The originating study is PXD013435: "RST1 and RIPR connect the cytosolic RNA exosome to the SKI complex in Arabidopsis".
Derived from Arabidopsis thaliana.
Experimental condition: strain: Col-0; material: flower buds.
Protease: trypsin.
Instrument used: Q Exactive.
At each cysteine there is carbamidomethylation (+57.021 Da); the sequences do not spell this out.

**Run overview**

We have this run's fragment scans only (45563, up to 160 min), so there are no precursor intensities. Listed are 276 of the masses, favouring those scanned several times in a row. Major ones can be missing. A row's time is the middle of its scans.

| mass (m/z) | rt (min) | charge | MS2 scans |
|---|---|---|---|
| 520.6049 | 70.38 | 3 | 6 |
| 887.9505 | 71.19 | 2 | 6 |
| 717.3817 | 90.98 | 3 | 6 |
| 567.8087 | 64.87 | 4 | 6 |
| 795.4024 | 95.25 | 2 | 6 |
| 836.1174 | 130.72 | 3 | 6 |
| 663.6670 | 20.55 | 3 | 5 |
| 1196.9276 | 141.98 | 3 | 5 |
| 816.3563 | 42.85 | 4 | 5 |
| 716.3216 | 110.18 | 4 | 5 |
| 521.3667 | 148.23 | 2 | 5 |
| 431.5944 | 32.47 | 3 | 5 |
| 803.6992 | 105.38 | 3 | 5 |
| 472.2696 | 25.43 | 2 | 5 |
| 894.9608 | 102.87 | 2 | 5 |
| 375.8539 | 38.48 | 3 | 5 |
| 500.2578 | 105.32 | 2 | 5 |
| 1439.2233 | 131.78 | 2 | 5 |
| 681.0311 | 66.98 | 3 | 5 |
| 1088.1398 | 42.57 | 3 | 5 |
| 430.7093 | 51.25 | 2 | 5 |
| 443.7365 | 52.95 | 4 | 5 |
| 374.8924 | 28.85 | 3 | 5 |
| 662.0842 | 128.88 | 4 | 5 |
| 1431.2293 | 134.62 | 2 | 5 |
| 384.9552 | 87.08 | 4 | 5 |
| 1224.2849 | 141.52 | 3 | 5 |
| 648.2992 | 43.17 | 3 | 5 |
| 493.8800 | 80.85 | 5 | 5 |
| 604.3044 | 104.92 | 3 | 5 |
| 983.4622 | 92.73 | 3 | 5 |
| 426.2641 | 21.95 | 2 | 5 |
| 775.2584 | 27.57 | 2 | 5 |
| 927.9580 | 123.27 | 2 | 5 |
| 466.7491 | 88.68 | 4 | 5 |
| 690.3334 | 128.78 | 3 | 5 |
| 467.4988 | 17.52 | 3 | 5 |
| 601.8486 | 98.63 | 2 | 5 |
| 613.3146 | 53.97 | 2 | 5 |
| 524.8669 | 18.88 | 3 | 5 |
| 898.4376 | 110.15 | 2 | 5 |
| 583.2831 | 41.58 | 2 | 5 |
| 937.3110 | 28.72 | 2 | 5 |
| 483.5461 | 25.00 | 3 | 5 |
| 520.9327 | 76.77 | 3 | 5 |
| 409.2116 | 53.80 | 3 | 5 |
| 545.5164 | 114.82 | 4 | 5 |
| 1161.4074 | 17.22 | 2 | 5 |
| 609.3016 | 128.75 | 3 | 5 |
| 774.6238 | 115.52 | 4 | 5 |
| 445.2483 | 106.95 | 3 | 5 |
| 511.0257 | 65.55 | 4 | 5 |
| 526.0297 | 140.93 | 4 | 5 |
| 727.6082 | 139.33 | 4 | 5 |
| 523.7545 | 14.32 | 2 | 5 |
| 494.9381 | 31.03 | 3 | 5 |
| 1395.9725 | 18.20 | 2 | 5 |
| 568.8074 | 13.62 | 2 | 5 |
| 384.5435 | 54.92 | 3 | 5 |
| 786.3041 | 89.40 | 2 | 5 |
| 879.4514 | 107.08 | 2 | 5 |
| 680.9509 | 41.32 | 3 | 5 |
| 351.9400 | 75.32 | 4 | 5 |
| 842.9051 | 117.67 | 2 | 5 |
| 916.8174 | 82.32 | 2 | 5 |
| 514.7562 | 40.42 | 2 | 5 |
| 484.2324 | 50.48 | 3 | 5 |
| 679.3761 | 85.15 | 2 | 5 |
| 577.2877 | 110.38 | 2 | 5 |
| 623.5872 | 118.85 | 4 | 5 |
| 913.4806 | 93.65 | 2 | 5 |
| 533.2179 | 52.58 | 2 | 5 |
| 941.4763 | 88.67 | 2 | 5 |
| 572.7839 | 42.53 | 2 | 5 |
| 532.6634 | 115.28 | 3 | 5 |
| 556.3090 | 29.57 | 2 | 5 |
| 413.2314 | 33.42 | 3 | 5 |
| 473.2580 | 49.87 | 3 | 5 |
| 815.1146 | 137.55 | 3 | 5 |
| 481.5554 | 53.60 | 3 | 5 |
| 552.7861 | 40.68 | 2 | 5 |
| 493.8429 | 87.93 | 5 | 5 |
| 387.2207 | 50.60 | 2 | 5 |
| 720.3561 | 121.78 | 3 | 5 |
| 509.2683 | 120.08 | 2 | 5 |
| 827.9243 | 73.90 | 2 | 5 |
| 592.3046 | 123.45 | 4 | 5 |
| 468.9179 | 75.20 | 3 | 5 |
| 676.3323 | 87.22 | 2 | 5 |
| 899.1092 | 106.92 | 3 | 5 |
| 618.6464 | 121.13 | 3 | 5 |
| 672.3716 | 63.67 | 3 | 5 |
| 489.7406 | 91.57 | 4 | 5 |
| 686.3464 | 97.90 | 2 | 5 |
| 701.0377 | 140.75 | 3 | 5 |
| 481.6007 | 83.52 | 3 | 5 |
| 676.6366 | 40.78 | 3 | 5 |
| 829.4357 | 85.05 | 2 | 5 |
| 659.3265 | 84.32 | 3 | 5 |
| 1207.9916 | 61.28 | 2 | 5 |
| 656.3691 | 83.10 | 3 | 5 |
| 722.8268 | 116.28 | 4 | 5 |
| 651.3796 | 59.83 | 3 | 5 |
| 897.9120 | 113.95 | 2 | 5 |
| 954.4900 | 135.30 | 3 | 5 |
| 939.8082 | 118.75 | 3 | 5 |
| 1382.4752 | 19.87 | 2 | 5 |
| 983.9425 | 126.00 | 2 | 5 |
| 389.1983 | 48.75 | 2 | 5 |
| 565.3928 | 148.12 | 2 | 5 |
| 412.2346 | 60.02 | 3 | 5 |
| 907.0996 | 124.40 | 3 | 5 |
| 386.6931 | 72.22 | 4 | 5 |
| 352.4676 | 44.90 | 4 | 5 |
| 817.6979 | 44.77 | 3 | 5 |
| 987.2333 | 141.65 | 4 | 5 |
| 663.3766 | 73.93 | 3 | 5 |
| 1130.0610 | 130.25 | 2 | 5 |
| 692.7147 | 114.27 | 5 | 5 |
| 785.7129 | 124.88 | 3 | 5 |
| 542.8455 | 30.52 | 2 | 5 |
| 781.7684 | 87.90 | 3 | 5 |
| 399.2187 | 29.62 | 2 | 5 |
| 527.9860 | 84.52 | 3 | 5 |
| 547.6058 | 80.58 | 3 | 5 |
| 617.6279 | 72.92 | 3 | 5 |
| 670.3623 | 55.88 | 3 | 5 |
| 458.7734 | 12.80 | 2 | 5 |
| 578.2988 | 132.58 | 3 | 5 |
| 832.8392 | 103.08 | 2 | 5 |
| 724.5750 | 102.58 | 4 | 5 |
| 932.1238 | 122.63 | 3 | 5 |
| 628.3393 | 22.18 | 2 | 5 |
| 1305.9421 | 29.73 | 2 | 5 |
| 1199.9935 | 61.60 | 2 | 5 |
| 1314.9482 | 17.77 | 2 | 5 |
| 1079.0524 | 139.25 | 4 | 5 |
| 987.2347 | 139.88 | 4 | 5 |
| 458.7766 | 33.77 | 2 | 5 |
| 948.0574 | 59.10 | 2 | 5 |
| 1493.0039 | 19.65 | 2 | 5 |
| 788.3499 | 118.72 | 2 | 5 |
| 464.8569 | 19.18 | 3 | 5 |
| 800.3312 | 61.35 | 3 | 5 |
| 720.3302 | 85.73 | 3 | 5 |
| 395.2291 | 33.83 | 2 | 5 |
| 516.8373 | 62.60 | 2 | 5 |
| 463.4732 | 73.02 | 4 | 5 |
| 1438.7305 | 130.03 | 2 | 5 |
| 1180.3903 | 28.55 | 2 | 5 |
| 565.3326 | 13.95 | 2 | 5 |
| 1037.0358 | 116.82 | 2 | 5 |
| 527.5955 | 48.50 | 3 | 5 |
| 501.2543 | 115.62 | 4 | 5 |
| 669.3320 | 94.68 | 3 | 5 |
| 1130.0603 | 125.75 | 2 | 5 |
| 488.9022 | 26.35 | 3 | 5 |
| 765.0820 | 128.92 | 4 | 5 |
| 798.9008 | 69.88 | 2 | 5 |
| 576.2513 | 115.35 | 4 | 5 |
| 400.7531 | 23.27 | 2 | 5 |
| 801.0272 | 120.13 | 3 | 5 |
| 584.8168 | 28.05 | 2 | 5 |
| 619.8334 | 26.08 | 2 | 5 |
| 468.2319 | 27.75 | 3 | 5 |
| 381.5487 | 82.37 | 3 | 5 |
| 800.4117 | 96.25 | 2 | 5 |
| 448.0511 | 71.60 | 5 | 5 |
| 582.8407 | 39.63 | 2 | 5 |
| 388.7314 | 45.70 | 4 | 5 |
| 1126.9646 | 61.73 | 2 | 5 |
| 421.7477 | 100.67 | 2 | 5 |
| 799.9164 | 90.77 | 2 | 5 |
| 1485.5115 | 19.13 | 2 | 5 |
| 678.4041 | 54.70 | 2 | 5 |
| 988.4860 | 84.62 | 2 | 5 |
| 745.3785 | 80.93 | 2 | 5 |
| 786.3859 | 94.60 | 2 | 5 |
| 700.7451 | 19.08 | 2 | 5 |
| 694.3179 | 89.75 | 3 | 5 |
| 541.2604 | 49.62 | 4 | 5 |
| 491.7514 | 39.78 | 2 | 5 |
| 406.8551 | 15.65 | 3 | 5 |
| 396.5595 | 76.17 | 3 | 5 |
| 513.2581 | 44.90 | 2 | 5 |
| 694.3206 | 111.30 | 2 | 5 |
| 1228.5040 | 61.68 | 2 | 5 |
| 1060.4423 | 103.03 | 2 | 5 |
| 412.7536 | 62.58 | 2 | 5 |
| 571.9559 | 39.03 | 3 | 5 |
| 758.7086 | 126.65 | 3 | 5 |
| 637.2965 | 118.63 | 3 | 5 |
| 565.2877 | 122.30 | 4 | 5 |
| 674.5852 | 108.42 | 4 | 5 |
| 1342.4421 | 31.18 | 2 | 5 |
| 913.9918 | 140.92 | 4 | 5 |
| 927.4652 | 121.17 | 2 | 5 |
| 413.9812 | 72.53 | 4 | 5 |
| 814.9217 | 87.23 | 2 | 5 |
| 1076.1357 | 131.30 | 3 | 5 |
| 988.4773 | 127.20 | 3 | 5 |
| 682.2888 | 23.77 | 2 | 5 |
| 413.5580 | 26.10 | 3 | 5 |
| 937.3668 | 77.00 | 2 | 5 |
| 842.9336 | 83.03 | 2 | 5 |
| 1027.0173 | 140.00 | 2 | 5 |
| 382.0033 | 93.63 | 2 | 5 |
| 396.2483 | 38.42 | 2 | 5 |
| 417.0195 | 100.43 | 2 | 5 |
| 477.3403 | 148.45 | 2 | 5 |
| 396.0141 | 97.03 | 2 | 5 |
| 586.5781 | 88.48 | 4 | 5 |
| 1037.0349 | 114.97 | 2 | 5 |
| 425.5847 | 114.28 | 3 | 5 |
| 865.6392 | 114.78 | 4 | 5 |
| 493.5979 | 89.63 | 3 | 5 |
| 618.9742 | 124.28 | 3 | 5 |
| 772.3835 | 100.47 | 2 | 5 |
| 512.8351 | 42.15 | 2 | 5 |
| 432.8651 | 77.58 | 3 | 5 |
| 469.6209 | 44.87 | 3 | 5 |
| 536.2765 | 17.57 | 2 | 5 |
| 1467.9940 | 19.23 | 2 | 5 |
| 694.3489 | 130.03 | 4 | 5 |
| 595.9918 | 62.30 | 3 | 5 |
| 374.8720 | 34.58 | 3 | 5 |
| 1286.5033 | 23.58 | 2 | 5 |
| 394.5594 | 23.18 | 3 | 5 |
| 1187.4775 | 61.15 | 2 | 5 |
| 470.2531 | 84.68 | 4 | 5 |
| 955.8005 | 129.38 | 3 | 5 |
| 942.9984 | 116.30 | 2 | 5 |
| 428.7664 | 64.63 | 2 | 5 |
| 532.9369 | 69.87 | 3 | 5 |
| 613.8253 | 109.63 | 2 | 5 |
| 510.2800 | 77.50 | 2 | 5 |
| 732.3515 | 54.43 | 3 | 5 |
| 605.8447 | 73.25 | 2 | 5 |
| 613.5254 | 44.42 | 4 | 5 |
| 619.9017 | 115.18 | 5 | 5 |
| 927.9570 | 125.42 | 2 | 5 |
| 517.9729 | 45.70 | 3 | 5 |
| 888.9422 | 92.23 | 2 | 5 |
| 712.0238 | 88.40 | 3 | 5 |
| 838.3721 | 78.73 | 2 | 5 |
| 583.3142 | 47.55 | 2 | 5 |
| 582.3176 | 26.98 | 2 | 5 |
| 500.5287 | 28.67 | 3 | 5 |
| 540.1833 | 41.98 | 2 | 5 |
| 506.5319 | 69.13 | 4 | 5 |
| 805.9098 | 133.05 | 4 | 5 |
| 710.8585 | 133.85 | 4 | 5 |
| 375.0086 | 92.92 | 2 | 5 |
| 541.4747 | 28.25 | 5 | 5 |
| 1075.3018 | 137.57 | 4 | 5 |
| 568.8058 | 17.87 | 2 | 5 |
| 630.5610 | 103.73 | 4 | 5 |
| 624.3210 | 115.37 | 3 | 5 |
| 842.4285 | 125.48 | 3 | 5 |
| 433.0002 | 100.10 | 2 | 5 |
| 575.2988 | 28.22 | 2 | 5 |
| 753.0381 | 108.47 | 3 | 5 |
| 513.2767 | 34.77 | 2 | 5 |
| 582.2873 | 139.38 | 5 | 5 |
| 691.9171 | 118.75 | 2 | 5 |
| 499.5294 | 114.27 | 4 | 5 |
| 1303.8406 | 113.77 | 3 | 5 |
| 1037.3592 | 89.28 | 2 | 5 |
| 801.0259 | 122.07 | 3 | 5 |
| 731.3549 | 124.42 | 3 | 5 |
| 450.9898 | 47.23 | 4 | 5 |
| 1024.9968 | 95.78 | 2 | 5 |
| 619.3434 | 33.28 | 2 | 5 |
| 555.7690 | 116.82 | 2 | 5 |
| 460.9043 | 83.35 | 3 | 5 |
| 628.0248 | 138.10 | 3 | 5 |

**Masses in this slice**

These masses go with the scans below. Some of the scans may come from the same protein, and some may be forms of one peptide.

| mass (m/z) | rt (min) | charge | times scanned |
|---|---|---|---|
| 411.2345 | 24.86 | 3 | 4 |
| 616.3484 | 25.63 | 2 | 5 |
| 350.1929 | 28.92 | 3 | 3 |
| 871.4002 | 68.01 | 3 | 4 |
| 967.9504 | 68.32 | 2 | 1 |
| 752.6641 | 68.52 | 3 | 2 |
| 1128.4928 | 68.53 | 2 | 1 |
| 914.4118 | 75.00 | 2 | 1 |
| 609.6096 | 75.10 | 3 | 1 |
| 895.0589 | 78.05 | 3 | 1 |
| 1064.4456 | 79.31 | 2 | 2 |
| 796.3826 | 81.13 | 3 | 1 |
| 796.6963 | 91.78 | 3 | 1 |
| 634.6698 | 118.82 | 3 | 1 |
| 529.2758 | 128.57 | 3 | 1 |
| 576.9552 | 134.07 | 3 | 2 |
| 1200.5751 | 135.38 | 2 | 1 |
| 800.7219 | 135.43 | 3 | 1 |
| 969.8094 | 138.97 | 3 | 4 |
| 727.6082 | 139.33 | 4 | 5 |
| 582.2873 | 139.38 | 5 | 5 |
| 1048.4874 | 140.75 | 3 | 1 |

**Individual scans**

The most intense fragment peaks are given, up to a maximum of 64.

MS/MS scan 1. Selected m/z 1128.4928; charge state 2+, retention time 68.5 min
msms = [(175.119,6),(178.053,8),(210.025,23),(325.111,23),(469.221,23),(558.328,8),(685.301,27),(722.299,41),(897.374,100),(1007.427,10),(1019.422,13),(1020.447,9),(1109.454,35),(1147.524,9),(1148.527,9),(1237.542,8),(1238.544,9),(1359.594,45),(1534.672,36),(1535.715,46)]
Match: KDGEYEPAEKPDPDTDYMR - 0.90
Protein: Phospholipase D alpha 1 (PLDALPHA1, Q38882)
Explained peaks:
m/z 175.119: y1
m/z 469.221: y3
m/z 685.301: y5
m/z 722.299: b6
m/z 897.374: y7
m/z 1019.422: b9
m/z 1109.454: y9
m/z 1147.524: b10
m/z 1148.527: b10 13C
m/z 1237.542: y10
m/z 1238.544: y10 13C
m/z 1359.594: b12
m/z 1534.672: y13

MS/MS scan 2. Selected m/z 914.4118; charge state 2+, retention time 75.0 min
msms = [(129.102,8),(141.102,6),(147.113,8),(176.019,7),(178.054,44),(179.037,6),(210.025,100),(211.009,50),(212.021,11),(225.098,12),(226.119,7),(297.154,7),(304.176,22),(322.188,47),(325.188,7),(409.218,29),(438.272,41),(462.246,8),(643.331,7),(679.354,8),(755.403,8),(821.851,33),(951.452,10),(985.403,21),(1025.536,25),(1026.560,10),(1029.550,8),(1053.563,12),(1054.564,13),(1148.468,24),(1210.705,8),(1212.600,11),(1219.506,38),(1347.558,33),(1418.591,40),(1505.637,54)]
Match: AIHSAQAYSMNDEFSR as its M+1 isotope - 0.99
Protein: Vesicle-associated membrane protein 713 (VAMP713, Q9LFP1)
Explained peaks:
m/z 225.098: int. HS
m/z 304.176: b3-H2O
m/z 322.188: b3
m/z 409.218: b4
m/z 462.246: b5-H2O
m/z 679.354: b7
m/z 821.851: y14++
m/z 985.403: y8
m/z 1148.468: y9
m/z 1219.506: y10
m/z 1347.558: y11
m/z 1418.591: b13
m/z 1505.637: y13

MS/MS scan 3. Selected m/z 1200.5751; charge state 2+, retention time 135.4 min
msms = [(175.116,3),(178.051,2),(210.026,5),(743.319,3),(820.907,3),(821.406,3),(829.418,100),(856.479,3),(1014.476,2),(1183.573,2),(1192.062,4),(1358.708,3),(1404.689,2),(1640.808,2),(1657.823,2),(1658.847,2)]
Match: AQGLEEDPRNYLTFFCLGNR - 0.60
Protein: Phospholipase D alpha 1 (PLDALPHA1, Q38882), if the peptide is right
Explained peaks:
m/z 175.116: y1
m/z 743.319: b7
m/z 820.907: y13-NH3++
m/z 821.406: y13-NH3++ 13C
m/z 829.418: y13++
m/z 1014.476: y8
m/z 1192.062: precursor-NH3++
m/z 1404.689: y11
m/z 1640.808: y13-NH3
m/z 1657.823: y13

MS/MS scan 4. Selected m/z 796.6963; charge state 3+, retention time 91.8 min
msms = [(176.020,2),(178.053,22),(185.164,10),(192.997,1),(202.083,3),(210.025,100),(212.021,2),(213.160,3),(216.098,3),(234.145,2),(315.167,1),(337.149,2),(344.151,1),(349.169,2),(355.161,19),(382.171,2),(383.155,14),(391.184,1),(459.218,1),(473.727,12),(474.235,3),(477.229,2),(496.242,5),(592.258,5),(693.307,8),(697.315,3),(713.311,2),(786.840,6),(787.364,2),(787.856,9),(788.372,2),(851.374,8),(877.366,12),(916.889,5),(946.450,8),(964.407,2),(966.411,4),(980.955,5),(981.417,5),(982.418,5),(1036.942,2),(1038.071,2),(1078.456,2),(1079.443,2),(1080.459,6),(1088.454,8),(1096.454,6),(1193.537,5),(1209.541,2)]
Match: VLSQQMEFYSNDPNADRMSR - 0.90
Protein: Vesicle-associated membrane protein 713 (VAMP713, Q9LFP1)
Explained peaks:
m/z 185.164: a2
m/z 213.160: b2
m/z 473.727: y8++
m/z 713.311: y12++
m/z 786.840: y13++
m/z 851.374: y14++
m/z 916.889: y15++
m/z 946.450: y8
m/z 1079.443: y18-H2O++
m/z 1088.454: y18++

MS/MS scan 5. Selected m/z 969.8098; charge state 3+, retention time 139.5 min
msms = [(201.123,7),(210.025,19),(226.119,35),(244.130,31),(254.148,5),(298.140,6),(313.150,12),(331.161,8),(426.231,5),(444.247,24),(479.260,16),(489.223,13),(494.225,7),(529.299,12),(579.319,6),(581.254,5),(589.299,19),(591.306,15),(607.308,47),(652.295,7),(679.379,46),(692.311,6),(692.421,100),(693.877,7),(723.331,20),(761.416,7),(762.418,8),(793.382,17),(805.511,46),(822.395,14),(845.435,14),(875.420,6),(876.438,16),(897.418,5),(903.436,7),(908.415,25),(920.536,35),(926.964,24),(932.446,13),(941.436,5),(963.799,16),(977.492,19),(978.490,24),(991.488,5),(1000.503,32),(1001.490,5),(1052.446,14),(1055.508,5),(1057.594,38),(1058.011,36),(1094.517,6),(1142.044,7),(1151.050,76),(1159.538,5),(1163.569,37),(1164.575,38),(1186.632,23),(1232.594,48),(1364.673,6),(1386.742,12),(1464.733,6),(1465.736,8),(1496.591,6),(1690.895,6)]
Match: ISDKYWDFYSSESLEHDLPGHLLR - 0.90
Protein: Phospholipase D alpha 1 (PLDALPHA1, Q38882)
Explained peaks:
m/z 201.123: b2
m/z 244.130: int. DK
m/z 298.140: b3-H2O
m/z 313.150: int. SDK-H2O
m/z 331.161: int. SDK
m/z 426.231: b4-H2O
m/z 444.247: b4
m/z 494.225: int. SDKY
m/z 529.299: y9++
m/z 589.299: b5-H2O
m/z 607.308: b5
m/z 692.421: y6
m/z 693.877: y12++
m/z 793.382: b6
m/z 805.511: y7
m/z 845.435: y15++
m/z 908.415: b7
m/z 920.536: y8
m/z 926.964: y16++
m/z 963.799: precursor-H2O+++
m/z 991.488: y17-H2O++
m/z 1000.503: y17++
m/z 1057.594: y9
m/z 1058.011: y18++
m/z 1142.044: y19-H2O++
m/z 1151.050: y19++
m/z 1186.632: y10
m/z 1232.594: y20++
m/z 1386.742: y12

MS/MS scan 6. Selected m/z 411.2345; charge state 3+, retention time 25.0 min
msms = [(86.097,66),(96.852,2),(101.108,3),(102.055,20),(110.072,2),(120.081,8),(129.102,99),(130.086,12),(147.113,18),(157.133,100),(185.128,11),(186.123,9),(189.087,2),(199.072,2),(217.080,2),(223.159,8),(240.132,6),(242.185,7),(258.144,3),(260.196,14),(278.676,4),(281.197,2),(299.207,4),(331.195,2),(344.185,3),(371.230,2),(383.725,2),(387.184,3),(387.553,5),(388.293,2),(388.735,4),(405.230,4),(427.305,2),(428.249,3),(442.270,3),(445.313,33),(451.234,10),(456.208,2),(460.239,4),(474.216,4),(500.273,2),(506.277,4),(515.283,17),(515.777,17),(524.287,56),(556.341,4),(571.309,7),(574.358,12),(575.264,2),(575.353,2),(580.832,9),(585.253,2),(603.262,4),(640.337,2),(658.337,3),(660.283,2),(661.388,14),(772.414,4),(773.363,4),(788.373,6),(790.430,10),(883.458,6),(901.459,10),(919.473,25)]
Match: AIKEESEGKLK - 0.99
Protein: Glyceraldehyde-3-phosphate dehydrogenase GAPC1, cytosolic (GAPC1, P25858)
Explained peaks:
m/z 86.097: imm(L/I)
m/z 101.108: imm(K)
m/z 102.055: imm(E)
m/z 129.102: y1-H2O
m/z 130.086: y1-NH3
m/z 147.113: y1
m/z 157.133: a2
m/z 185.128: b2
m/z 186.123: int. GK
m/z 189.087: int. ES-CO
m/z 199.072: int. ES-H2O
m/z 217.080: int. ES
m/z 223.159: y4++
m/z 240.132: int. KE-H2O
m/z 242.185: y2-H2O
m/z 258.144: int. KE
m/z 260.196: y2
m/z 278.676: y5-H2O++
m/z 299.207: int. GKL
m/z 331.195: y6++
m/z 371.230: int. IKE
m/z 387.184: int. KEE
m/z 387.553: y10+++
m/z 388.293: y3
m/z 405.230: precursor-H2O+++
m/z 427.305: y4-H2O
m/z 428.249: int. EGKL
m/z 442.270: b4
m/z 445.313: y4
m/z 451.234: y8-H2O++
m/z 460.239: y8++
m/z 474.216: int. KEES
m/z 500.273: int. IKEE
m/z 515.283: y9-H2O++
m/z 515.777: y9-NH3++
m/z 524.287: y9++
m/z 556.341: y5-H2O
m/z 571.309: b5
m/z 574.358: y5
m/z 580.832: y10++
m/z 658.337: b6
m/z 661.388: y6
m/z 772.414: y7-H2O
m/z 790.430: y7
m/z 901.459: y8-H2O
m/z 919.473: y8

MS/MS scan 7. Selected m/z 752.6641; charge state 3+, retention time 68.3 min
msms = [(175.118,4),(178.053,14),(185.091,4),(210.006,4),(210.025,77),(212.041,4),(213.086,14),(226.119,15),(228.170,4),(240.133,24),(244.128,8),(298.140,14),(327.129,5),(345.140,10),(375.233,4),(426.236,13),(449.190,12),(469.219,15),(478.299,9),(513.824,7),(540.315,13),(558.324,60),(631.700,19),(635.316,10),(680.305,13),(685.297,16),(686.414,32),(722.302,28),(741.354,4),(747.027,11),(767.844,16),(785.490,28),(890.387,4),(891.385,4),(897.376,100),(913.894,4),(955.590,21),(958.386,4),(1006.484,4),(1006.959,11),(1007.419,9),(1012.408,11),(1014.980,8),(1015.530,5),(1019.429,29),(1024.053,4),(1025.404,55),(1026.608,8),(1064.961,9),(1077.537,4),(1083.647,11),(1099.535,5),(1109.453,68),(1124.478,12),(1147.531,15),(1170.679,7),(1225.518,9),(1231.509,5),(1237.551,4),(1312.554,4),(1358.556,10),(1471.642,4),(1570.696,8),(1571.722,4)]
Same neutral mass as scan 1, at another charge and at about the same time. The peaks in common include that scan's b9, b10, y1, y3, y5, y7, y9 and y10.
Match: KDGEYEPAEKPDPDTDYMR - 0.99
Protein: Phospholipase D alpha 1 (PLDALPHA1, Q38882)
Explained peaks:
m/z 175.118: y1
m/z 226.119: b2-H2O
m/z 244.128: b2
m/z 298.140: int. EPA
m/z 426.236: int. PAEK
m/z 449.190: y7++
m/z 469.219: y3
m/z 680.305: b12++
m/z 685.297: y5
m/z 722.302: b6
m/z 767.844: y13++
m/z 890.387: b8
m/z 891.385: b8 13C
m/z 897.376: y7
m/z 913.894: y15++
m/z 1012.408: y8
m/z 1019.429: b9
m/z 1109.453: y9
m/z 1147.531: b10
m/z 1237.551: y10

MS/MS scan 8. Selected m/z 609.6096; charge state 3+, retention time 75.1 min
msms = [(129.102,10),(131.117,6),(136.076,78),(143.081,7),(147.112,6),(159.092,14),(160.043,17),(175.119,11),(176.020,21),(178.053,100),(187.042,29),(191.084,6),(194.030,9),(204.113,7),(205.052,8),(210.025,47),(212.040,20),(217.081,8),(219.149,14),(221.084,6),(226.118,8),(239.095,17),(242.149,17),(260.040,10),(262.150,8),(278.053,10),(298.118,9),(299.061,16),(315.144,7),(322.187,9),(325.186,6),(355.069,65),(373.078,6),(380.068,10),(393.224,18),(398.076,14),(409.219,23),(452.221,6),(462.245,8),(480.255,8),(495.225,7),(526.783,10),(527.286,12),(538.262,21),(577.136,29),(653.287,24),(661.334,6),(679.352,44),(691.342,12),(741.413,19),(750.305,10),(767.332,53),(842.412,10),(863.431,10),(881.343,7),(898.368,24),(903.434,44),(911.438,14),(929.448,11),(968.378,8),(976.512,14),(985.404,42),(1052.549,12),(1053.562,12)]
Match: AIHSAQAYSMNDEFSR - 0.99
Protein: Vesicle-associated membrane protein 713 (VAMP713, Q9LFP1)
Explained peaks:
m/z 136.076: imm(Y)
m/z 175.119: y1
m/z 262.150: y2
m/z 322.187: b3
m/z 409.219: b4
m/z 462.245: b5-H2O
m/z 480.255: b5
m/z 538.262: y4
m/z 653.287: y5
m/z 679.352: b7
m/z 750.305: y6-NH3
m/z 767.332: y6
m/z 842.412: b8
m/z 881.343: y7-NH3
m/z 898.368: y7
m/z 911.438: b9-H2O
m/z 929.448: b9
m/z 968.378: y8-NH3
m/z 985.404: y8

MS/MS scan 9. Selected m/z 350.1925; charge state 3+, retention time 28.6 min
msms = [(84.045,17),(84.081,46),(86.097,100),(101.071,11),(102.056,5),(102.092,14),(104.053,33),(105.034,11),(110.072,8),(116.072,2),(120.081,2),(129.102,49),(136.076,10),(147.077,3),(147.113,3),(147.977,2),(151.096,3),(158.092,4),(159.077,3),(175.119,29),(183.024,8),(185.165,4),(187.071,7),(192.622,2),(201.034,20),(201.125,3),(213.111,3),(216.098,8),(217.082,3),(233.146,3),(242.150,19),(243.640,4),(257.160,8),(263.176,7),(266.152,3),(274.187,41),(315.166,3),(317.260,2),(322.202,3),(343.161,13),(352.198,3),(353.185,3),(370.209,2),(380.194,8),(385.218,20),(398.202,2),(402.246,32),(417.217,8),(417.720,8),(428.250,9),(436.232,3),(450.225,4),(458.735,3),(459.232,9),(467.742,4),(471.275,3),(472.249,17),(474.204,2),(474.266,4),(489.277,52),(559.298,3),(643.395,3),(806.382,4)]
Match: IKGEMSQVR as its M+1 isotope - 0.99
Protein: Vesicle-associated membrane protein 713 (VAMP713, Q9LFP1)
Explained peaks:
m/z 84.045: imm(E-H2O)
m/z 84.081: imm(K-NH3)
m/z 86.097: imm(L/I)
m/z 101.071: imm(Q)
m/z 102.056: imm(E)
m/z 104.053: imm(M)
m/z 158.092: y1-NH3
m/z 159.077: int. GE-CO
m/z 175.119: y1
m/z 187.071: int. GE
m/z 216.098: int. SQ
m/z 257.160: y2-NH3
m/z 274.187: y2
m/z 315.166: int. KGE
m/z 385.218: y3-NH3
m/z 402.246: y3
m/z 428.250: b4
m/z 458.735: y8-H2O++
m/z 459.232: y8-NH3++
m/z 467.742: y8++
m/z 472.249: y4-NH3
m/z 489.277: y4
m/z 806.382: y7

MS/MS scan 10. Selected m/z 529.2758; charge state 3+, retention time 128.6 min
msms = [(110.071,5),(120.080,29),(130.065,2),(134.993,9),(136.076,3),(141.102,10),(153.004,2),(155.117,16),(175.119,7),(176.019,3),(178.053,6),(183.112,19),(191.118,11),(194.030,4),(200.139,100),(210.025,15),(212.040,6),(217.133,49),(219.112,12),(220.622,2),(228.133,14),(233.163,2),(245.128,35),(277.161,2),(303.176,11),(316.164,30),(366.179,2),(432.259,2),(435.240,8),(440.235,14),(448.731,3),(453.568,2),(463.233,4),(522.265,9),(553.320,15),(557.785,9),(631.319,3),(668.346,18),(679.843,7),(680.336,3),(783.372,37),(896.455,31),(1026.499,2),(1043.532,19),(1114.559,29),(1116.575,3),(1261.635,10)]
Match: NIPFAFLDDIHQR - 0.99
Protein: Vesicle-associated membrane protein 713 (VAMP713, Q9LFP1)
Explained peaks:
m/z 110.071: imm(H)
m/z 120.080: imm(F)
m/z 175.119: y1
m/z 191.118: int. FA-CO
m/z 200.139: a2
m/z 217.133: int. PF-CO
m/z 219.112: int. FA
m/z 220.622: y3++
m/z 228.133: b2
m/z 245.128: int. PF
m/z 277.161: y4++
m/z 303.176: y2
m/z 316.164: int. PFA
m/z 366.179: int. FAF
m/z 440.235: y3
m/z 448.731: y7++
m/z 453.568: y11+++
m/z 463.233: int. PFAF
m/z 522.265: y8++
m/z 553.320: y4
m/z 557.785: y9++
m/z 631.319: y10++
m/z 668.346: y5
m/z 679.843: y11++
m/z 783.372: y6
m/z 896.455: y7
m/z 1026.499: y8-NH3
m/z 1043.532: y8
m/z 1114.559: y9
m/z 1261.635: y10

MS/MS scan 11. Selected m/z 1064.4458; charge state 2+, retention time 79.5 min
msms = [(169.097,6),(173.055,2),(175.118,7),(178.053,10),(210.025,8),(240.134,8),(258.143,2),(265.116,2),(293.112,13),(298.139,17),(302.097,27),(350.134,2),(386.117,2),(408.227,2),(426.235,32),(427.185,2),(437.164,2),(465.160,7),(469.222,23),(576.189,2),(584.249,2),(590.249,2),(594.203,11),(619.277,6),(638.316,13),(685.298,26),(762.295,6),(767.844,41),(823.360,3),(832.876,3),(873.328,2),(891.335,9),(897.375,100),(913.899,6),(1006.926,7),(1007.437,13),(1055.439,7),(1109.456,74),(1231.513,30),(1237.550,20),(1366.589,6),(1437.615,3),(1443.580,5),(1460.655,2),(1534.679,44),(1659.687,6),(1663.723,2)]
Relative to scan 7, the neutral mass is about 128.09 Da lighter. Shared peaks include scan 7's y1, y3, y5, y7, y9, y10, y13++ and y15++. Shifted by that mass: that scan's b6 to 594.203 (b5 here), b8 to 762.295 (b7 here), b9 to 891.335 (b8 here).
Match: DGEYEPAEKPDPDTDYMR - 0.99
Protein: Phospholipase D alpha 1 (PLDALPHA1, Q38882)
Explained peaks:
m/z 169.097: int. PA
m/z 173.055: b2
m/z 175.118: y1
m/z 240.134: int. EK-H2O
m/z 258.143: int. EK
m/z 265.116: int. EY-CO
m/z 293.112: int. EY
m/z 298.139: int. EPA
m/z 302.097: b3
m/z 350.134: int. GEY
m/z 426.235: int. PAEK
m/z 437.164: a4
m/z 465.160: b4
m/z 469.222: y3
m/z 576.189: b5-H2O
m/z 584.249: y4
m/z 594.203: b5
m/z 619.277: y10++
m/z 638.316: int. PAEKPD
m/z 685.298: y5
m/z 762.295: b7
m/z 767.844: y13++
m/z 823.360: y14-H2O++
m/z 873.328: b8-H2O
m/z 891.335: b8
m/z 897.375: y7
m/z 913.899: y15++
m/z 1006.926: y17++
m/z 1055.439: precursor-H2O++
m/z 1109.456: y9
m/z 1231.513: b11
m/z 1237.550: y10
m/z 1366.589: y11
m/z 1443.580: b13
m/z 1534.679: y13
m/z 1663.723: y14

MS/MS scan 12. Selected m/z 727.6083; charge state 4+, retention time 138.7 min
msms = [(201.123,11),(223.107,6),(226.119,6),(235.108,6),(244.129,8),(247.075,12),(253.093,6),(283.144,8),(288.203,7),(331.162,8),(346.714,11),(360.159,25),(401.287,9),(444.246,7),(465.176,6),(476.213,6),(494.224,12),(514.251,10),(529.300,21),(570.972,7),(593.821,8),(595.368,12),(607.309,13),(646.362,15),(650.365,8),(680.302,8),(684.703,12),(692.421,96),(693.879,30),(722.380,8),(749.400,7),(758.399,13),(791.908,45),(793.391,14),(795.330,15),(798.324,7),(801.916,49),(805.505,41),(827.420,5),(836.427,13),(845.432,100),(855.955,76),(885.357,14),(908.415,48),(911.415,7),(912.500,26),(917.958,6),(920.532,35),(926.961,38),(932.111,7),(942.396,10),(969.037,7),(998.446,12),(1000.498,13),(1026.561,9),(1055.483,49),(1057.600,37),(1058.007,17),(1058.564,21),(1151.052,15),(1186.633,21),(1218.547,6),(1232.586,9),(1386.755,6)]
The same neutral mass as scan 5, at another charge. Recurring here: scan 5's y12, y12++, y15++, y16++, y17++, y18++, y19++ and y20++.
Match: ISDKYWDFYSSESLEHDLPGHLLR - 0.90
Protein: Phospholipase D alpha 1 (PLDALPHA1, Q38882)
Explained peaks:
m/z 201.123: b2
m/z 244.129: int. DK
m/z 253.093: int. HD
m/z 288.203: y2
m/z 331.162: int. SDK
m/z 346.714: y6++
m/z 401.287: y3
m/z 444.246: b4
m/z 465.176: int. YWD
m/z 494.224: int. SDKY
m/z 529.300: y9++
m/z 593.821: y10++
m/z 595.368: y5
m/z 607.309: b5
m/z 650.365: y11++
m/z 692.421: y6
m/z 693.879: y12++
m/z 749.400: y13-H2O++
m/z 758.399: y13++
m/z 793.391: b6
m/z 801.916: y14++
m/z 805.505: y7
m/z 836.427: y15-H2O++
m/z 845.432: y15++
m/z 908.415: b7
m/z 917.958: y16-H2O++
m/z 920.532: y8
m/z 926.961: y16++
m/z 932.111: y23+++
m/z 1000.498: y17++
m/z 1055.483: b8
m/z 1057.600: y9
m/z 1058.007: y18++
m/z 1151.052: y19++
m/z 1186.633: y10
m/z 1218.547: b9
m/z 1232.586: y20++
m/z 1386.755: y12

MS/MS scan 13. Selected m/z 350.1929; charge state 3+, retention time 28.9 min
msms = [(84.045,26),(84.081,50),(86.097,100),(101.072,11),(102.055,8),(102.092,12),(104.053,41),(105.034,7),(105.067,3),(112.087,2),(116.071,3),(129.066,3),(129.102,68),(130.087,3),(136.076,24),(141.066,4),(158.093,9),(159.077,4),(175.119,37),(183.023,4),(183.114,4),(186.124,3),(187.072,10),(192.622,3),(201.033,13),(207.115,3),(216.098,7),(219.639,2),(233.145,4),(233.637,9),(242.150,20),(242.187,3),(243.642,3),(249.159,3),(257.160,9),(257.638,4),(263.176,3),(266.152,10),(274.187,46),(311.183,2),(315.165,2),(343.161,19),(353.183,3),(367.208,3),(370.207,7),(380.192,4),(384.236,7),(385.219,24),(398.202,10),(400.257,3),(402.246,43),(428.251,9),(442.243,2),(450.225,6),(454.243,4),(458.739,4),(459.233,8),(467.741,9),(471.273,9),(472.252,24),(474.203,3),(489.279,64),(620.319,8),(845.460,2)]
Match: IKGEMSQVR as its M+1 isotope - 0.99
Protein: Vesicle-associated membrane protein 713 (VAMP713, Q9LFP1)
Explained peaks:
m/z 84.045: imm(E-H2O)
m/z 84.081: imm(K-NH3)
m/z 86.097: imm(L/I)
m/z 101.072: imm(Q)
m/z 102.055: imm(E)
m/z 104.053: imm(M)
m/z 112.087: imm(R-NH3)
m/z 158.093: y1-NH3
m/z 159.077: int. GE-CO
m/z 175.119: y1
m/z 186.124: int. KG
m/z 187.072: int. GE
m/z 216.098: int. SQ
m/z 242.187: b2
m/z 257.160: y2-NH3
m/z 274.187: y2
m/z 315.165: int. KGE
m/z 384.236: y3-H2O
m/z 385.219: y3-NH3
m/z 400.257: a4
m/z 402.246: y3
m/z 428.251: b4
m/z 458.739: y8-H2O++
m/z 459.233: y8-NH3++
m/z 467.741: y8++
m/z 472.252: y4-NH3
m/z 489.279: y4
m/z 620.319: y5

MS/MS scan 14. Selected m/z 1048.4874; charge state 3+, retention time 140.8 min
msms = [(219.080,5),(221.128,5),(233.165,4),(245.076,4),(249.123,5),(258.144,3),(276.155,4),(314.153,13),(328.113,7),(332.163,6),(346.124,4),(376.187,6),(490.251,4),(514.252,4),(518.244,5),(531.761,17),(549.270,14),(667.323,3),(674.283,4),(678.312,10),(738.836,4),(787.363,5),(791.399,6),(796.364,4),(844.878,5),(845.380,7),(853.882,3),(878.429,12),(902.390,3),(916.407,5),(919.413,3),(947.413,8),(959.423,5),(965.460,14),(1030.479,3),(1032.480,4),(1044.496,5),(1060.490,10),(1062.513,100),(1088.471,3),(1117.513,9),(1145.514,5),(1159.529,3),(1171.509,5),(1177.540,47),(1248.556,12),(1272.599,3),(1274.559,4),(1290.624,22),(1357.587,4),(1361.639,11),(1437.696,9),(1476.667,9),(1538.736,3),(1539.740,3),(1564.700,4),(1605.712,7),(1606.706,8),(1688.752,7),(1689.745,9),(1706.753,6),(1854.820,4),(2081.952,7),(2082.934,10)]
Match: MSLWYEHLGMLDETFLDPSSLECIEK - 0.99
Protein: Phospholipase D alpha 1 (PLDALPHA1, Q38882)
Explained peaks:
m/z 219.080: b2
m/z 221.128: int. TF-CO
m/z 245.076: int. DE
m/z 249.123: int. TF
m/z 258.144: y2-H2O
m/z 276.155: y2
m/z 314.153: b3-H2O
m/z 328.113: int. DET-H2O
m/z 332.163: b3
m/z 346.124: int. DET
m/z 376.187: int. FLD
m/z 490.251: a4
m/z 514.252: int. PSSLE
m/z 518.244: b4
m/z 531.761: y9++
m/z 549.270: y4
m/z 674.283: int. PSSLEC
m/z 678.312: y5
m/z 738.836: b12++
m/z 791.399: y6
m/z 844.878: b14-H2O++
m/z 845.380: b14-H2O++ 13C
m/z 853.882: b14++
m/z 878.429: y7
m/z 919.413: a7
m/z 947.413: b7
m/z 965.460: y8
m/z 1044.496: y9-H2O
m/z 1060.490: b8
m/z 1062.513: y9
m/z 1117.513: b9
m/z 1159.529: y10-H2O
m/z 1177.540: y10
m/z 1248.556: b10
m/z 1290.624: y11
m/z 1361.639: b11
m/z 1437.696: y12
m/z 1476.667: b12
m/z 1538.736: y13
m/z 1539.740: y13 13C
m/z 1605.712: b13
m/z 1606.706: b13 13C
m/z 1688.752: b14-H2O
m/z 1689.745: b14-H2O 13C
m/z 1706.753: b14
m/z 2081.952: b17

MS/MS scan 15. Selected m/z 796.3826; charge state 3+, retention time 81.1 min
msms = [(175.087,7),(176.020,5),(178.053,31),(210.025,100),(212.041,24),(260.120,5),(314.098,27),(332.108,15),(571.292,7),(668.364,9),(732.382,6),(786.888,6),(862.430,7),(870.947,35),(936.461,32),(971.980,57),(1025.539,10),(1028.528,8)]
Match: DSEIAMGGYQPHHLSHRQPAR - 0.90
Protein: Phospholipase D alpha 1 (PLDALPHA1, Q38882)
Explained peaks:
m/z 314.098: b3-H2O
m/z 332.108: b3
m/z 668.364: y11++
m/z 732.382: y12++
m/z 862.430: y15-NH3++
m/z 870.947: y15++
m/z 936.461: y16++
m/z 971.980: y17++
m/z 1028.528: y18++

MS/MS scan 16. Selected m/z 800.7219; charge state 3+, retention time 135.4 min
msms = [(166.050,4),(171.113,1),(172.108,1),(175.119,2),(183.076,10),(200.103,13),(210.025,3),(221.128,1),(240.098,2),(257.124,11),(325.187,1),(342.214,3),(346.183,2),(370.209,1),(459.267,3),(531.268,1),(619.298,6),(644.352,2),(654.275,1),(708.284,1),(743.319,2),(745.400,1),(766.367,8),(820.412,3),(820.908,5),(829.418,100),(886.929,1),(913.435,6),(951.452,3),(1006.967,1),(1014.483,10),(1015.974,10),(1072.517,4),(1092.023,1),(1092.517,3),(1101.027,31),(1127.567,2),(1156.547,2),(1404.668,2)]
Match: AQGLEEDPRNYLTFFCLGNR - 0.99
Protein: Phospholipase D alpha 1 (PLDALPHA1, Q38882)
Explained peaks:
m/z 171.113: int. GL
m/z 172.108: a2
m/z 175.119: y1
m/z 183.076: b2-NH3
m/z 200.103: b2
m/z 240.098: b3-NH3
m/z 257.124: b3
m/z 342.214: a4
m/z 346.183: y3
m/z 370.209: b4
m/z 459.267: y4
m/z 531.268: int. PRNY
m/z 619.298: y5
m/z 644.352: int. PRNYL
m/z 743.319: b7
m/z 745.400: int. PRNYLT
m/z 766.367: y6
m/z 820.412: y13-H2O++
m/z 820.908: y13-NH3++
m/z 829.418: y13++
m/z 886.929: y14++
m/z 913.435: y7
m/z 951.452: y15++
m/z 1006.967: y16-H2O++
m/z 1014.483: y8
m/z 1015.974: y16++
m/z 1072.517: y17++
m/z 1092.023: y18-H2O++
m/z 1092.517: y18-H2O++ 13C
m/z 1101.027: y18++
m/z 1127.567: y9
m/z 1156.547: y19-NH3++
m/z 1404.668: y11

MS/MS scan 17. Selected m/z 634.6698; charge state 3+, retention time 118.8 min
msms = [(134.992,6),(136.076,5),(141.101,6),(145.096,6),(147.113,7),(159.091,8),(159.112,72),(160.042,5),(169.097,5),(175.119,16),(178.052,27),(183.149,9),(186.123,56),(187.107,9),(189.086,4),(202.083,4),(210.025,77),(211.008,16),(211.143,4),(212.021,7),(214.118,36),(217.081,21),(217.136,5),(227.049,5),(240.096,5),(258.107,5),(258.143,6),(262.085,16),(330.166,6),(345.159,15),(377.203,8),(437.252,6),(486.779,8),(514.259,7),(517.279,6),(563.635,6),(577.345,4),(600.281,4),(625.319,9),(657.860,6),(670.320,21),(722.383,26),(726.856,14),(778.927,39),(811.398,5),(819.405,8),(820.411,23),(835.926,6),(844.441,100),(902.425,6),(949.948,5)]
Match: NVMIENIDKVLDRGER as its M+1 isotope - 0.90
Protein: Vesicle-associated membrane protein 713 (VAMP713, Q9LFP1)
Explained peaks:
m/z 175.119: y1
m/z 186.123: a2
m/z 214.118: b2
m/z 345.159: b3
m/z 486.779: y8++
m/z 517.279: y4
m/z 657.860: y11++
m/z 722.383: y12++
m/z 778.927: y13++
m/z 835.926: y14-NH3++
m/z 844.441: y14++

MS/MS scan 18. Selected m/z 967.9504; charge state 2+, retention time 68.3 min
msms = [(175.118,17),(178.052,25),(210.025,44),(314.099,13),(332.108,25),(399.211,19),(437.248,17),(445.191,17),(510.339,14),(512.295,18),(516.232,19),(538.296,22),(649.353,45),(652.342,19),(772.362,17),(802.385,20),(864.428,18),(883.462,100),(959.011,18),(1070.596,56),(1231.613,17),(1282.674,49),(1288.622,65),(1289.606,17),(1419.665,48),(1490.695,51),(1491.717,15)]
Match: DSEIAMGGYQPHHLSHR - 0.99
Protein: Phospholipase D alpha 1 (PLDALPHA1, Q38882)
Explained peaks:
m/z 175.118: y1
m/z 314.099: b3-H2O
m/z 332.108: b3
m/z 399.211: y3
m/z 445.191: b4
m/z 512.295: y4
m/z 516.232: b5
m/z 649.353: y5
m/z 802.385: y14++
m/z 883.462: y7
m/z 1231.613: y10
m/z 1288.622: y11
m/z 1419.665: y12
m/z 1490.695: y13

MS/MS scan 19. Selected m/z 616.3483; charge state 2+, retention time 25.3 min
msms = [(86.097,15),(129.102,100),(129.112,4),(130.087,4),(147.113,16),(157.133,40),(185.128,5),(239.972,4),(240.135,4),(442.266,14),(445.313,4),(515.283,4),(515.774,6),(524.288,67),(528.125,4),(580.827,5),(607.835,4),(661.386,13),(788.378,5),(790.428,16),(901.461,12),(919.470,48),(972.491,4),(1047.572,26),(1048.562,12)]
The same neutral mass as scan 6, at another charge and at about the same time. Shared peaks include scan 6's b4, y1, y4, y6, y7, y8, y9++ and y10++.
Match: AIKEESEGKLK - 0.99
Protein: Glyceraldehyde-3-phosphate dehydrogenase GAPC1, cytosolic (GAPC1, P25858)
Explained peaks:
m/z 86.097: imm(L/I)
m/z 129.102: y1-H2O
m/z 130.087: y1-NH3
m/z 147.113: y1
m/z 157.133: a2
m/z 185.128: b2
m/z 442.266: b4
m/z 445.313: y4
m/z 515.283: y9-H2O++
m/z 515.774: y9-NH3++
m/z 524.288: y9++
m/z 580.827: y10++
m/z 607.835: precursor-NH3++
m/z 661.386: y6
m/z 790.428: y7
m/z 901.461: y8-H2O
m/z 919.470: y8
m/z 972.491: b9
m/z 1047.572: y9

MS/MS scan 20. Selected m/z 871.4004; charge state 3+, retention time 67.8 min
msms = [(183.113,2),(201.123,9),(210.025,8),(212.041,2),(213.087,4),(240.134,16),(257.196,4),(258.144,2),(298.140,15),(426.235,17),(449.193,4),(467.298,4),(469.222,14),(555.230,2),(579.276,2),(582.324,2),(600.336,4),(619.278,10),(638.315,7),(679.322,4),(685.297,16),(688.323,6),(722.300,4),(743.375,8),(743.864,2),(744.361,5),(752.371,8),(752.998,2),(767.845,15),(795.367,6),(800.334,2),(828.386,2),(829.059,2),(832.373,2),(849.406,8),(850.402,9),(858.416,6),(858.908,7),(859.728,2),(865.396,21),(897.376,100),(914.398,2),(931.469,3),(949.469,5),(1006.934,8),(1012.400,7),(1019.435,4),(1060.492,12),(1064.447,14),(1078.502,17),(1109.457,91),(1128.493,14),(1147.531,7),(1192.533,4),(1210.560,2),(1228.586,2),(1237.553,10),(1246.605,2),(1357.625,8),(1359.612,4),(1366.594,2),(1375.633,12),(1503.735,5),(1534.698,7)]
Compared with scan 1, the neutral mass is about 356.21 Da heavier. Recurring here: scan 1's y3, y5, y7, y9, y10 and y13. Moved by the same mass: that scan's b6 to 1078.502 (b9 here), b9 to 1375.633 (b12 here), b10 to 1503.735 (b13 here).
Match: EVKKDGEYEPAEKPDPDTDYMR - 0.99
Protein: Phospholipase D alpha 1 (PLDALPHA1, Q38882)
Explained peaks:
m/z 201.123: a2
m/z 213.087: int. PD
m/z 240.134: int. EK-H2O
m/z 257.196: int. KK
m/z 258.144: int. EK
m/z 298.140: int. EPA
m/z 426.235: int. PAEK
m/z 449.193: y7++
m/z 467.298: b4-H2O
m/z 469.222: y3
m/z 555.230: y9++
m/z 579.276: b10-H2O++
m/z 582.324: b5-H2O
m/z 600.336: b5
m/z 619.278: y10++
m/z 638.315: int. PAEKPD
m/z 679.322: b12-H2O++
m/z 685.297: y5
m/z 688.323: b12++
m/z 743.375: b13-H2O++
m/z 743.864: b13-NH3++
m/z 752.371: b13++
m/z 767.845: y13++
m/z 795.367: y20+++
m/z 800.334: y6
m/z 828.386: y21+++
m/z 832.373: y14++
m/z 849.406: b15-H2O++
m/z 858.416: b15++
m/z 865.396: precursor-H2O+++
m/z 897.376: y7
m/z 931.469: b8-H2O
m/z 949.469: b8
m/z 1006.934: y17++
m/z 1012.400: y8
m/z 1060.492: b9-H2O
m/z 1064.447: y18++
m/z 1078.502: b9
m/z 1109.457: y9
m/z 1128.493: y19++
m/z 1192.533: y20++
m/z 1228.586: b11-H2O
m/z 1237.553: y10
m/z 1246.605: b11
m/z 1357.625: b12-H2O
m/z 1366.594: y11
m/z 1375.633: b12
m/z 1503.735: b13
m/z 1534.698: y13

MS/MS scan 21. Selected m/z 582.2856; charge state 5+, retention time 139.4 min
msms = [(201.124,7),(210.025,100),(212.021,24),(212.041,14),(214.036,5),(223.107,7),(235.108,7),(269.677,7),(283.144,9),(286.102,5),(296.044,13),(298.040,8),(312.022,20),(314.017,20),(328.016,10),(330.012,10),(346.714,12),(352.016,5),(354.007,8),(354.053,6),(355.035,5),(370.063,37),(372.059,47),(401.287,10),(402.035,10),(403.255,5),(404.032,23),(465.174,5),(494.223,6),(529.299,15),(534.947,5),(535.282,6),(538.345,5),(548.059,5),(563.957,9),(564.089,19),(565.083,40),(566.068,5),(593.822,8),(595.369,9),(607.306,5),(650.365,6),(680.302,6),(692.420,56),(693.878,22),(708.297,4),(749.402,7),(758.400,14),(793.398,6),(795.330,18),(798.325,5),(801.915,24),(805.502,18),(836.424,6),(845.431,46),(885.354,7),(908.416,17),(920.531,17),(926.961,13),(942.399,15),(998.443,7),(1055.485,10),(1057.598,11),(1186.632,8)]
Same neutral mass as scan 12, at another charge. Shared peaks include scan 12's y10, y10++, y11++, y12++, y13++, y14++, y15++ and y16++.
Match: ISDKYWDFYSSESLEHDLPGHLLR - 0.99
Protein: Phospholipase D alpha 1 (PLDALPHA1, Q38882)
Explained peaks:
m/z 201.124: b2
m/z 269.677: y4++
m/z 346.714: y6++
m/z 401.287: y3
m/z 403.255: y7++
m/z 465.174: int. YWD
m/z 494.223: int. SDKY
m/z 529.299: y9++
m/z 534.947: y14+++
m/z 535.282: y14+++ 13C
m/z 538.345: y4
m/z 563.957: y15+++
m/z 593.822: y10++
m/z 595.369: y5
m/z 607.306: b5
m/z 650.365: y11++
m/z 692.420: y6
m/z 693.878: y12++
m/z 749.402: y13-H2O++
m/z 758.400: y13++
m/z 801.915: y14++
m/z 805.502: y7
m/z 836.424: y15-H2O++
m/z 845.431: y15++
m/z 908.416: b7
m/z 920.531: y8
m/z 926.961: y16++
m/z 1055.485: b8
m/z 1057.598: y9
m/z 1186.632: y10

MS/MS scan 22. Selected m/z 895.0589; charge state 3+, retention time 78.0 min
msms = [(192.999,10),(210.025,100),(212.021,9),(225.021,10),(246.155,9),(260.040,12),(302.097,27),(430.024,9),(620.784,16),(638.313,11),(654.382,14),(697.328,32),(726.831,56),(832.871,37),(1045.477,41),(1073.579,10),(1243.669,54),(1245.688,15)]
Match: DGEYEPAEKPDPDTDYMRAQEAR - 0.90
Protein: Phospholipase D alpha 1 (PLDALPHA1, Q38882)
Explained peaks:
m/z 246.155: y2
m/z 302.097: b3
m/z 620.784: y10++
m/z 638.313: int. PAEKPD
m/z 726.831: y12++
m/z 832.871: y14++
m/z 1045.477: y18++

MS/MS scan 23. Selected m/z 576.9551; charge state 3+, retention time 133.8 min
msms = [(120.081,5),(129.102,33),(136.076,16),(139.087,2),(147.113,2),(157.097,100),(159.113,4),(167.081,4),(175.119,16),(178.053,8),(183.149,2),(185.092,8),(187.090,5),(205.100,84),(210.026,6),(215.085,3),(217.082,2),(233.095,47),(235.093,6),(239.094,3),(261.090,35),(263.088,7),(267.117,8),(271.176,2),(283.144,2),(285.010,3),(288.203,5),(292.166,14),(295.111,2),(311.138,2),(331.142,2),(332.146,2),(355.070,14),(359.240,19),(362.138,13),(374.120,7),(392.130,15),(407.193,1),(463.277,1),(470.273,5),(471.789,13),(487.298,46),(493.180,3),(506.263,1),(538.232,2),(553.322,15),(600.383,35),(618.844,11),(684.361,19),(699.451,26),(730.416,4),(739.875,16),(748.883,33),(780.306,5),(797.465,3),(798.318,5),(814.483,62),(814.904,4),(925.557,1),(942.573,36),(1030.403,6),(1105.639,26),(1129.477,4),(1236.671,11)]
Match: TMEMMYKDVIQALR - 0.99
Protein: Phospholipase D alpha 1 (PLDALPHA1, Q38882)
Explained peaks:
m/z 136.076: imm(Y)
m/z 175.119: y1
m/z 205.100: a2
m/z 215.085: b2-H2O
m/z 233.095: b2
m/z 235.093: int. MM-CO
m/z 261.090: int. ME
m/z 263.088: int. MM
m/z 267.117: int. MY-CO
m/z 271.176: y2-NH3
m/z 288.203: y2
m/z 292.166: int. YK
m/z 295.111: int. MY
m/z 359.240: y3
m/z 362.138: b3
m/z 374.120: int. MEM-H2O
m/z 392.130: int. MEM
m/z 407.193: int. YKD
m/z 463.277: y8-NH3++
m/z 470.273: y4-NH3
m/z 471.789: y8++
m/z 487.298: y4
m/z 493.180: b4
m/z 506.263: int. YKDV
m/z 538.232: int. MYKD
m/z 553.322: y9++
m/z 600.383: y5
m/z 618.844: y10++
m/z 684.361: y11++
m/z 699.451: y6
m/z 739.875: y12-H2O++
m/z 748.883: y12++
m/z 814.483: y7
m/z 942.573: y8
m/z 1030.403: b8
m/z 1105.639: y9
m/z 1129.477: b9
m/z 1236.671: y10

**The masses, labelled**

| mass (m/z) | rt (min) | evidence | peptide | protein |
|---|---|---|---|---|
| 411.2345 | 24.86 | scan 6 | AIKEESEGKLK | GAPC1 |
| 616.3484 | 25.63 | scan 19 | AIKEESEGKLK | GAPC1 |
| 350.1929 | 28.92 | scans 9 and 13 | IKGEMSQVR as its M+1 isotope | VAMP713 |
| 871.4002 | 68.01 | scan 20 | EVKKDGEYEPAEKPDPDTDYMR | PLDALPHA1 |
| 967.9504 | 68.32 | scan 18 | DSEIAMGGYQPHHLSHR | PLDALPHA1 |
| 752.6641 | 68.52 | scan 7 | KDGEYEPAEKPDPDTDYMR | PLDALPHA1 |
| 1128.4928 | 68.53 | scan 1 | KDGEYEPAEKPDPDTDYMR | PLDALPHA1 |
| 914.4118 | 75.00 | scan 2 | AIHSAQAYSMNDEFSR as its M+1 isotope | VAMP713 |
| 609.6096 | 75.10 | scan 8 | AIHSAQAYSMNDEFSR | VAMP713 |
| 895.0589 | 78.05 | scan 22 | DGEYEPAEKPDPDTDYMRAQEAR | PLDALPHA1 |
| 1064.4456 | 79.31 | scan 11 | DGEYEPAEKPDPDTDYMR | PLDALPHA1 |
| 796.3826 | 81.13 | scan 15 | DSEIAMGGYQPHHLSHRQPAR | PLDALPHA1 |
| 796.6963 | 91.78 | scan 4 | VLSQQMEFYSNDPNADRMSR | VAMP713 |
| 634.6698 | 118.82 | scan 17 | NVMIENIDKVLDRGER as its M+1 isotope | VAMP713 |
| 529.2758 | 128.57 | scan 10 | NIPFAFLDDIHQR | VAMP713 |
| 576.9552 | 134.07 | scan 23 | TMEMMYKDVIQALR | PLDALPHA1 |
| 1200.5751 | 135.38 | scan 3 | AQGLEEDPRNYLTFFCLGNR (uncertain) | PLDALPHA1, if the peptide is right |
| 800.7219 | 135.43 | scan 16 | AQGLEEDPRNYLTFFCLGNR | PLDALPHA1 |
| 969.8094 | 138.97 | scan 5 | ISDKYWDFYSSESLEHDLPGHLLR | PLDALPHA1 |
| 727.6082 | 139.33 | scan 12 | ISDKYWDFYSSESLEHDLPGHLLR | PLDALPHA1 |
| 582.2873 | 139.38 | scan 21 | ISDKYWDFYSSESLEHDLPGHLLR | PLDALPHA1 |
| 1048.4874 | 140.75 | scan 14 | MSLWYEHLGMLDETFLDPSSLECIEK | PLDALPHA1 |

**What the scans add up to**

- Scans 1, 5, 7, 11, 12, 14, 15, 16, 18, 20, 21, 22 and 23: 10 peptides of Phospholipase D alpha 1 (PLDALPHA1, Q38882). These scans cover residues 594-654, 689-709, 717-742 and 746-769 of its 810 residues. Scan 3 may belong here too.
- Scans 2, 4, 8, 9, 10, 13 and 17: 5 peptides of Vesicle-associated membrane protein 713 (VAMP713, Q9LFP1). These scans cover residues 75-87 and 95-155 of its 221 residues.